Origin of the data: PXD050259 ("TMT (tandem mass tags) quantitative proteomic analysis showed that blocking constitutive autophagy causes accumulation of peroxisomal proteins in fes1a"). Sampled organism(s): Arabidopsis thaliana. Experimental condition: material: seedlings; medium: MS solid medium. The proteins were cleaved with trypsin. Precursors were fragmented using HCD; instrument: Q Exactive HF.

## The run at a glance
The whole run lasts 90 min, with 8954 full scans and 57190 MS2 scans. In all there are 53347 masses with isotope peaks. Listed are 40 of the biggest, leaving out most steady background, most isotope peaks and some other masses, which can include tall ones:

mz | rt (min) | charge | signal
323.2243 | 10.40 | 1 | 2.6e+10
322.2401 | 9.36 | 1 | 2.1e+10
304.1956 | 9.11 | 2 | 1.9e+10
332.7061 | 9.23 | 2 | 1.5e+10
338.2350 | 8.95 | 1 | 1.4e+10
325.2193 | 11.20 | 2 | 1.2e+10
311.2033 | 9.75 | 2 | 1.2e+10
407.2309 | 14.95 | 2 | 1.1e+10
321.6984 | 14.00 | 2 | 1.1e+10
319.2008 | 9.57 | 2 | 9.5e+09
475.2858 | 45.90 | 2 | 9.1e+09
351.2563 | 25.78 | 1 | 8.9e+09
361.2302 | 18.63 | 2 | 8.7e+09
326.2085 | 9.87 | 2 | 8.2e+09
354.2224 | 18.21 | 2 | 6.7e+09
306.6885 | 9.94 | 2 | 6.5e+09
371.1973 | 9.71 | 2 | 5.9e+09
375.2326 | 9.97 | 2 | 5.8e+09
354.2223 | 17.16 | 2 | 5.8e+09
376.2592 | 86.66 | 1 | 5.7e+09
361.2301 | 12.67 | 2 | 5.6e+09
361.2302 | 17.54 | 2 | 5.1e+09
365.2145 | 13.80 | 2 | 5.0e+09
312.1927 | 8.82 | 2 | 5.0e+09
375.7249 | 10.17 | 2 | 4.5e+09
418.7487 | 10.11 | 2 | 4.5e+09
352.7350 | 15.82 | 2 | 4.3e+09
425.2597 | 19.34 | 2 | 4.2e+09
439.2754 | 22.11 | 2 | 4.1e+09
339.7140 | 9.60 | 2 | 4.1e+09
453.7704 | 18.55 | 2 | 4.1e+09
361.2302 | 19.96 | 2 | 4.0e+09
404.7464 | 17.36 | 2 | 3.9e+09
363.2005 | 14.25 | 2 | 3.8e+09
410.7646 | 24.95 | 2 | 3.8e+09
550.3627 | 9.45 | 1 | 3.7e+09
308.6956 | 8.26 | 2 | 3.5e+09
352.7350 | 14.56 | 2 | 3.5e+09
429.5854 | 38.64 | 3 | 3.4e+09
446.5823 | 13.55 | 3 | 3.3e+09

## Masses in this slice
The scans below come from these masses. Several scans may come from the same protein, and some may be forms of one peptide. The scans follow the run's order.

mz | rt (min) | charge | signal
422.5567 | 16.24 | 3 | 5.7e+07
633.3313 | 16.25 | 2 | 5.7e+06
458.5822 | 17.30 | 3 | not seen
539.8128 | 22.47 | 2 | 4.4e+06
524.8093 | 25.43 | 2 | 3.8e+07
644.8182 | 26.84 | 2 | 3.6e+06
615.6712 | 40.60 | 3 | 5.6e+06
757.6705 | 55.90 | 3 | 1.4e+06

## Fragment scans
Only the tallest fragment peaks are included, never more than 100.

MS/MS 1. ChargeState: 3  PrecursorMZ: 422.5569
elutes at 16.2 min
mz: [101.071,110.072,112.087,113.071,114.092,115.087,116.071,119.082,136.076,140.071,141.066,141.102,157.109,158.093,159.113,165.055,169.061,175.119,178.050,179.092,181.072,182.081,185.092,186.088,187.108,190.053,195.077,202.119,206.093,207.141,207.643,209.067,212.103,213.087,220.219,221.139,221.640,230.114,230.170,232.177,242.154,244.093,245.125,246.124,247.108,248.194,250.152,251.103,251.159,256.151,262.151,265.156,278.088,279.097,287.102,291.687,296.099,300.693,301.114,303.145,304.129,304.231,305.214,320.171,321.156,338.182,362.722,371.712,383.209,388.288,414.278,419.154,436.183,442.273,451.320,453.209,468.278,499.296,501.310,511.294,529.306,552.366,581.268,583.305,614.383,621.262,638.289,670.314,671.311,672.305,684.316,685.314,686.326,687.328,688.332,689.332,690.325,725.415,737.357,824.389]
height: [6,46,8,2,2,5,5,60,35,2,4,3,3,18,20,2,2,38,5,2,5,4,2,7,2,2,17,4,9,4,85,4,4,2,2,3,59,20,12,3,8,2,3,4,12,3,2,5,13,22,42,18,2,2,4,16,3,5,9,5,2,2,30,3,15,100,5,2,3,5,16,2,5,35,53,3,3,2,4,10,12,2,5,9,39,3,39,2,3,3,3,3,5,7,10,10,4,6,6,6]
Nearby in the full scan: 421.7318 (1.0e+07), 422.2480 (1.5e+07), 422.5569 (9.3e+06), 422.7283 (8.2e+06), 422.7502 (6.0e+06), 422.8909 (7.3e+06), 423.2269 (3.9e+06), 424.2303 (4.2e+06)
Ions assigned: 110.072 Imm-H, 112.087 Imm-R-NH3, 136.076 Imm-Y, 157.109 y1-H2O+, 158.093 y1-NH3+, 159.113 SV-CO internal, 175.119 y1+, 186.088 GGA internal, 187.108 SV internal, 221.640 b1++, 244.093 GAD internal, 251.103 DY-CO internal, 256.151 b2-H2O++, 265.156 b2++, 279.097 DY internal, 301.114 GGAD internal, 305.214 cleaved tag, 320.171 y2-H2O+, 321.156 y2-NH3+, 338.182 y2+, 371.712 b5++, 414.278 a1+, 436.183 y3-NH3+, 442.273 b1+, 453.209 y3+, 501.310 a2+, 511.294 b2-H2O+, 529.306 b2+, 581.268 y5+, 621.262 y6-NH3+, 638.289 y6+, 737.357 y7+, 824.389 y8+
Top candidate: (+304.21)-HSVGGADYR - 0.99
From: L-arabinokinase (ARA1, O23461)

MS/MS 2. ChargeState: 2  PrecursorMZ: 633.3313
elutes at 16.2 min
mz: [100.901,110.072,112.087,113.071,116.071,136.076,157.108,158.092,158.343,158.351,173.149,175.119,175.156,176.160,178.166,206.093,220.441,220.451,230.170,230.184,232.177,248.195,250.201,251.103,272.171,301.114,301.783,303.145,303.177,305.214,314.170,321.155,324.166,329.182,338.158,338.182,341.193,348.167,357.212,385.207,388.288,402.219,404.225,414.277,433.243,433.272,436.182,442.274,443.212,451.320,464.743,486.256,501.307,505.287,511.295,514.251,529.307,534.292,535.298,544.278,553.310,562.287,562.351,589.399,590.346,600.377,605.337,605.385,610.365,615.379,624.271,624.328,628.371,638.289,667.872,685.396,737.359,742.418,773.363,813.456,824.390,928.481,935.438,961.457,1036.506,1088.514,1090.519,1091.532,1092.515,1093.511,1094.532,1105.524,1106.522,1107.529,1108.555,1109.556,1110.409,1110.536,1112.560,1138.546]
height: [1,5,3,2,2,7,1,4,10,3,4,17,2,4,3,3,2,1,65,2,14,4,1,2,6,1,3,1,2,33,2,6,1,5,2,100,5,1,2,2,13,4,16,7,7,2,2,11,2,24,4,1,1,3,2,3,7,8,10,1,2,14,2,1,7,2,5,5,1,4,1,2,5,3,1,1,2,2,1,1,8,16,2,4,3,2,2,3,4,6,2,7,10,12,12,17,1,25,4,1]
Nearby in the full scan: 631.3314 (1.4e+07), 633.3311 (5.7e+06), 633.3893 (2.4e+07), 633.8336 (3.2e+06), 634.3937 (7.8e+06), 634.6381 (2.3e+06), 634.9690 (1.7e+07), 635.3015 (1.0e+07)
Same neutral mass as scan 1, at another charge and at about the same time. Recurring here: that scan's b1+, b2+, y1+, y2+, y6+, y7+ and y8+.
Ions assigned: 110.072 Imm-H, 112.087 Imm-R-NH3, 136.076 Imm-Y, 157.108 y1-H2O+, 158.092 y1-NH3+, 175.119 y1+, 301.114 GGAD internal, 305.214 cleaved tag, 321.155 y2-NH3+, 338.182 y2+, 414.277 a1+, 436.182 y3-NH3+, 442.274 b1+, 464.743 b7++, 501.307 a2+, 511.295 b2-H2O+, 529.307 b2+, 600.377 a3+, 610.365 b3-H2O+, 624.328 p-H2O++, 628.371 b3+, 638.289 y6+, 685.396 b4+, 737.359 y7+, 742.418 b5+, 813.456 b6+, 824.390 y8+, 928.481 b7+
Top candidate: (+304.21)-HSVGGADYR - 0.99
From: L-arabinokinase (ARA1, O23461)

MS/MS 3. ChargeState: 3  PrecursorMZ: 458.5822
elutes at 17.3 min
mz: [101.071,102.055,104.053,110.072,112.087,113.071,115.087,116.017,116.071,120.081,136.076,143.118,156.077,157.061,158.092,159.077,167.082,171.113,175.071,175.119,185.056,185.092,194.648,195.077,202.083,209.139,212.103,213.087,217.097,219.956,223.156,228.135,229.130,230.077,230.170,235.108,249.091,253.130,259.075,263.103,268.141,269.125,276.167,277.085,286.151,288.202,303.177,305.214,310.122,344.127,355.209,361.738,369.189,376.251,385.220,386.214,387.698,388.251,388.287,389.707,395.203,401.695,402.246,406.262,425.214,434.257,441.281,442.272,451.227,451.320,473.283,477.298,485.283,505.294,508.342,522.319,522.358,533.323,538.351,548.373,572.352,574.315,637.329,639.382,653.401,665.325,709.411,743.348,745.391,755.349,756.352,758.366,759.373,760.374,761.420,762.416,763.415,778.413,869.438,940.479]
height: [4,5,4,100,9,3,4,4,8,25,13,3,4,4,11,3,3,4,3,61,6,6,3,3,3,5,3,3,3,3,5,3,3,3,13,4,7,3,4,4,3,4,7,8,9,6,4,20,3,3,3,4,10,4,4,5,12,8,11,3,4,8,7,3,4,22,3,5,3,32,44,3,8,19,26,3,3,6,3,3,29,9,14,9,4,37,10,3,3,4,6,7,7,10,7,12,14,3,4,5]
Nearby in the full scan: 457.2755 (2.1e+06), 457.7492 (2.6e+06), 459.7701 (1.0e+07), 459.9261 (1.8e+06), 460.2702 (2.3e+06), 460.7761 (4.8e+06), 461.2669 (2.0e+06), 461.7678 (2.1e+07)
Ions assigned: 101.071 Imm-Q, 102.055 Imm-E, 110.072 Imm-H, 112.087 Imm-R-NH3, 143.118 VA-CO internal, 158.092 y1-NH3+, 171.113 VA internal, 175.119 y1+, 228.135 VQ internal, 286.151 y2-NH3+, 303.177 y2+, 305.214 cleaved tag, 355.209 y6++, 385.220 y3-NH3+, 401.695 b4++, 402.246 y3+, 406.262 a1+, 434.257 b1+, 451.227 b5++, 473.283 y4+, 477.298 a2+, 505.294 b2+, 572.352 y5+, 637.329 a3+, 665.325 b3+, 709.411 y6+, 869.438 y7+, 940.479 y8+
Top candidate: (+304.21)-EAC(+57.02)HVAVQR - 0.99
From: L-arabinokinase (ARA1, O23461)

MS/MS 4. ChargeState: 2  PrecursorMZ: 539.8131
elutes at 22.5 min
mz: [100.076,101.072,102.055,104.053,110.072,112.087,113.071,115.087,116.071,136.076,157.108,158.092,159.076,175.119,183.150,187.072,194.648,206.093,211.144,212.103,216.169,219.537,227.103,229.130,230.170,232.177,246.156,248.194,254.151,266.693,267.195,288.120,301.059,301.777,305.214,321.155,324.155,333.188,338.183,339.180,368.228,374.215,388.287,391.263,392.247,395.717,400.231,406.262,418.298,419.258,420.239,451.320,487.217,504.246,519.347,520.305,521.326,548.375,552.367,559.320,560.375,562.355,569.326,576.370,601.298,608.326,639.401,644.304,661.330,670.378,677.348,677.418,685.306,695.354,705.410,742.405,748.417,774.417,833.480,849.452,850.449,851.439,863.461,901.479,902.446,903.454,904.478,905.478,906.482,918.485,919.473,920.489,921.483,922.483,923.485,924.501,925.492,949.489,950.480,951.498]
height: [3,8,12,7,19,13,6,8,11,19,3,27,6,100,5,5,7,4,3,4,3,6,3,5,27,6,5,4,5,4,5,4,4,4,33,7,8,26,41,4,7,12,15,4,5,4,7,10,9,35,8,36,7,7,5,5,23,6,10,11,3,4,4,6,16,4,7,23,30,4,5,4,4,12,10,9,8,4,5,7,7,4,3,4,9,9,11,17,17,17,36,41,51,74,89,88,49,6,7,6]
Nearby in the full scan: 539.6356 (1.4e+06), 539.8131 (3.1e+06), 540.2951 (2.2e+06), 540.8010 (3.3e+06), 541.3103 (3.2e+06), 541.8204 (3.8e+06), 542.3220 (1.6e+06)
Ions assigned: 101.072 Imm-Q, 102.055 Imm-E, 112.087 Imm-R-NH3, 157.108 y1-H2O+, 158.092 y1-NH3+, 175.119 y1+, 229.130 y2-NH3+, 246.156 y2+, 305.214 cleaved tag, 374.215 y3+, 418.298 b1+, 519.347 b2+, 548.375 a3+, 576.370 b3+, 644.304 y6-NH3+, 661.330 y6+, 677.418 a4+, 705.410 b4+
Top candidate: (+304.21)-ITGEQAR - 0.95
From: Calcium-binding EF hand family protein (ATEH1, Q9LM78)

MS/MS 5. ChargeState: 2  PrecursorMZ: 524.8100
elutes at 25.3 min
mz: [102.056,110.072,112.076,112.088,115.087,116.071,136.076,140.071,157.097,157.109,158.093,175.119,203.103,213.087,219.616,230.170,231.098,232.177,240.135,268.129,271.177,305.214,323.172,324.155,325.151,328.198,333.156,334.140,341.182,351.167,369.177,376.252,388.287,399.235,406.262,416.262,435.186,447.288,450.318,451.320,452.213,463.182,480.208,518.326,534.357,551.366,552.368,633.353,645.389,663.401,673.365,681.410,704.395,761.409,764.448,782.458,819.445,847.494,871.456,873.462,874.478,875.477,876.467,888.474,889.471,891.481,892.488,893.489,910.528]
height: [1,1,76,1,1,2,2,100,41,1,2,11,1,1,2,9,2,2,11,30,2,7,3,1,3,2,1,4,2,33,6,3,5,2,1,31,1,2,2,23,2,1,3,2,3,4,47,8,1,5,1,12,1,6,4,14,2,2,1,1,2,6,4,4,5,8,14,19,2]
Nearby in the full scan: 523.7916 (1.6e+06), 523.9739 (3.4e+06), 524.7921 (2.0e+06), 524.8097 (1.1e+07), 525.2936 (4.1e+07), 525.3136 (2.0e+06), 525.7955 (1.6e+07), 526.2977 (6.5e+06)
Ions assigned: 112.088 Imm-R-NH3, 157.109 y1-H2O+, 158.093 y1-NH3+, 175.119 y1+, 271.177 y2-NH3+, 305.214 cleaved tag, 328.198 y3-NH3+, 376.252 b1+, 399.235 y4-NH3+, 416.262 y4+, 447.288 b2+, 518.326 b3+, 633.353 b4+, 673.365 y7+, 704.395 b5+, 761.409 b6+
Top candidate: (+304.21)-AAADAGIR - 0.90
From: L-arabinokinase (ARA1, O23461)

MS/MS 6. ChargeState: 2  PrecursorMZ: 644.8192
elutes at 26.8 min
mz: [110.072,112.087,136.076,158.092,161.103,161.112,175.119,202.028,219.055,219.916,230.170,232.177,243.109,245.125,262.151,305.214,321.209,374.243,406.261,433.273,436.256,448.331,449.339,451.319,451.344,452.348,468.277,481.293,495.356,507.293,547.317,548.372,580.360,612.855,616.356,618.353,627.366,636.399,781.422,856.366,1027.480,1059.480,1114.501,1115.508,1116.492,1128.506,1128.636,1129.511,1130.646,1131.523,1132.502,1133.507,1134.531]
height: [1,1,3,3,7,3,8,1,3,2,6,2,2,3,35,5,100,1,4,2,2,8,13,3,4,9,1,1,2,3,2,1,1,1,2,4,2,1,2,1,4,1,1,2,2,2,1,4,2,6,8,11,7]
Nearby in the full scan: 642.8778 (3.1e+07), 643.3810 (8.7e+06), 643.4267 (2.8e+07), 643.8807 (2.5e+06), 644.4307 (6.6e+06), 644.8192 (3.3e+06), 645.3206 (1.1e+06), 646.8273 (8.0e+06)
Ions assigned: 112.087 Imm-R-NH3, 136.076 Imm-Y, 158.092 y1-NH3+, 175.119 y1+, 245.125 y2-NH3+, 262.151 y2+, 305.214 cleaved tag, 433.273 b1+, 547.317 b2+, 618.353 b3+, 781.422 b4+, 856.366 y7+, 1027.480 b6+
Top candidate: (+304.21)-QNAYMDSR - 0.99
From: Calcium-binding EF hand family protein (ATEH1, Q9LM78)

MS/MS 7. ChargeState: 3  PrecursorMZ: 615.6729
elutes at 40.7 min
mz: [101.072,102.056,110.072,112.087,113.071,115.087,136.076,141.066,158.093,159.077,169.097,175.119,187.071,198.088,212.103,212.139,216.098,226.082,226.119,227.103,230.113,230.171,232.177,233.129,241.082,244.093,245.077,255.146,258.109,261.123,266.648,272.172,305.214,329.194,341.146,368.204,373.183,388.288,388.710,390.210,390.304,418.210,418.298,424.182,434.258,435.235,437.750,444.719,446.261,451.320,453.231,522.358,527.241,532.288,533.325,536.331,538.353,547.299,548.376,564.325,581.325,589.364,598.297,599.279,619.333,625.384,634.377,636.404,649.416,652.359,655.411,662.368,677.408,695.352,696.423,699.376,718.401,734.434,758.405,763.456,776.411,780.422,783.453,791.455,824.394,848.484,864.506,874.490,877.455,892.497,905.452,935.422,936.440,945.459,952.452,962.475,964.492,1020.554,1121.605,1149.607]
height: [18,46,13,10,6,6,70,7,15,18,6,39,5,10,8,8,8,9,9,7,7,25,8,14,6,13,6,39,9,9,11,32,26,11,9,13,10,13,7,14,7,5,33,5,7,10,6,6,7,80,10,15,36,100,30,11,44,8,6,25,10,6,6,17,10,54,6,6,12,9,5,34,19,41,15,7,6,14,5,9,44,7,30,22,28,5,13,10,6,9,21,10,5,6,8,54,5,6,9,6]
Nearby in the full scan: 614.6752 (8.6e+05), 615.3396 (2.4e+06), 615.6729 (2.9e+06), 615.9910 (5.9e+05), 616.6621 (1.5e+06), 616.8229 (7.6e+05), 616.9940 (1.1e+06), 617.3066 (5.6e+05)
Ions assigned: 102.056 Imm-E, 305.214 cleaved tag, 390.304 a1+, 418.298 b1+, 451.320 y1+, 533.325 b2+, 538.353 y2+, 625.384 y3+, 634.377 a3+, 662.368 b3+, 696.423 y4+, 758.405 b4-H2O+, 776.411 b4+, 783.453 y5+, 864.506 y6-H2O+, 877.455 a5+, 905.452 b5+, 962.475 b6+
Top candidate: (+304.21)-IDENEGVSASSK(+304.21) at M+1 - 0.99
From: L-arabinokinase (ARA1, O23461)

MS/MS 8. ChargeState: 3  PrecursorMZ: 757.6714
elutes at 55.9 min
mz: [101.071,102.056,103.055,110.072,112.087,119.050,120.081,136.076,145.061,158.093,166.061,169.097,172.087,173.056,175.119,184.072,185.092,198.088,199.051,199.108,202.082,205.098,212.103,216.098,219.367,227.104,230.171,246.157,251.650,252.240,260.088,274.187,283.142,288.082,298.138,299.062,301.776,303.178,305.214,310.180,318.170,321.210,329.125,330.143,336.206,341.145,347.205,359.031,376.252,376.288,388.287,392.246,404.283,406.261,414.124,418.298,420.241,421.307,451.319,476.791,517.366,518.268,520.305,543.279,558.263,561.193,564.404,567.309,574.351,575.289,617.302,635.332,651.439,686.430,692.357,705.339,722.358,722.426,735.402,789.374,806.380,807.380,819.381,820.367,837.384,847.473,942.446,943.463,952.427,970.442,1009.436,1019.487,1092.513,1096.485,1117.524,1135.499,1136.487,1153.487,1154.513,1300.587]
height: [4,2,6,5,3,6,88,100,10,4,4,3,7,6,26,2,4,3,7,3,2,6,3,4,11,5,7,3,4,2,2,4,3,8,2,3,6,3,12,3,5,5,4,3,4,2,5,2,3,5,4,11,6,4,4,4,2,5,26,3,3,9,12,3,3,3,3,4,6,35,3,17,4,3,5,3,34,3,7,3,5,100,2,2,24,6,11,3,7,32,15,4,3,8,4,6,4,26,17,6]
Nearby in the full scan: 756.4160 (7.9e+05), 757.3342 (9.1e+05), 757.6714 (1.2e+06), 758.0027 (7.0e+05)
Ions assigned: 101.071 Imm-Q, 112.087 Imm-R-NH3, 120.081 Imm-F, 136.076 Imm-Y, 145.061 GS internal, 158.093 y1-NH3+, 173.056 DG internal, 175.119 y1+, 184.072 GSG-H2O internal, 198.088 NT-H2O internal, 202.082 GSG internal, 205.098 FG internal, 216.098 NT internal, 246.157 y2+, 260.088 SGD internal, 288.082 DGD internal, 305.214 cleaved tag, 330.143 GGNT internal, 347.205 y3+, 392.246 b1+, 518.268 y5+, 520.305 b2+, 558.263 y6-NH3+, 575.289 y6+, 635.332 b3+, 692.357 b4+, 722.358 y7+, 789.374 b5-H2O+, 807.380 b5+, 819.381 y8-H2O+, 837.384 y8+, 942.446 a6+, 970.442 b6+, 1009.436 y10+, 1135.499 p++, 1153.487 y12+, 1300.587 b10-H2O+
Top candidate: (+304.21)-SQDGDYFGSGDDFGGNTAR at M+1 - 0.99
From: Calcium-binding EF hand family protein (ATEH1, Q9LM78)

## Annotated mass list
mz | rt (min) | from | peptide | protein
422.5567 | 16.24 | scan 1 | (+304.21)-HSVGGADYR | ARA1
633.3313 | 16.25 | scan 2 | (+304.21)-HSVGGADYR | ARA1
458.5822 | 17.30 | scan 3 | (+304.21)-EAC(+57.02)HVAVQR | ARA1
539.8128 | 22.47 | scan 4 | (+304.21)-ITGEQAR | ATEH1
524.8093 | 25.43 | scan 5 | (+304.21)-AAADAGIR | ARA1
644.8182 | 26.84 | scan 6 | (+304.21)-QNAYMDSR | ATEH1
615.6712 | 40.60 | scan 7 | (+304.21)-IDENEGVSASSK(+304.21) at M+1 | ARA1
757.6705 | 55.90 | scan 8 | (+304.21)-SQDGDYFGSGDDFGGNTAR at M+1 | ATEH1

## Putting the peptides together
- Scans 1, 2, 3, 5 and 7: 4 peptides of L-arabinokinase (ARA1, O23461). These scans cover residues 53-64, 183-190, 579-587 and 788-796 of its 1039 residues.
- Scans 4, 6 and 8: 3 peptides of Calcium-binding EF hand family protein (ATEH1, Q9LM78). These scans cover residues 378-384, 545-552 and 826-844 of its 1019 residues.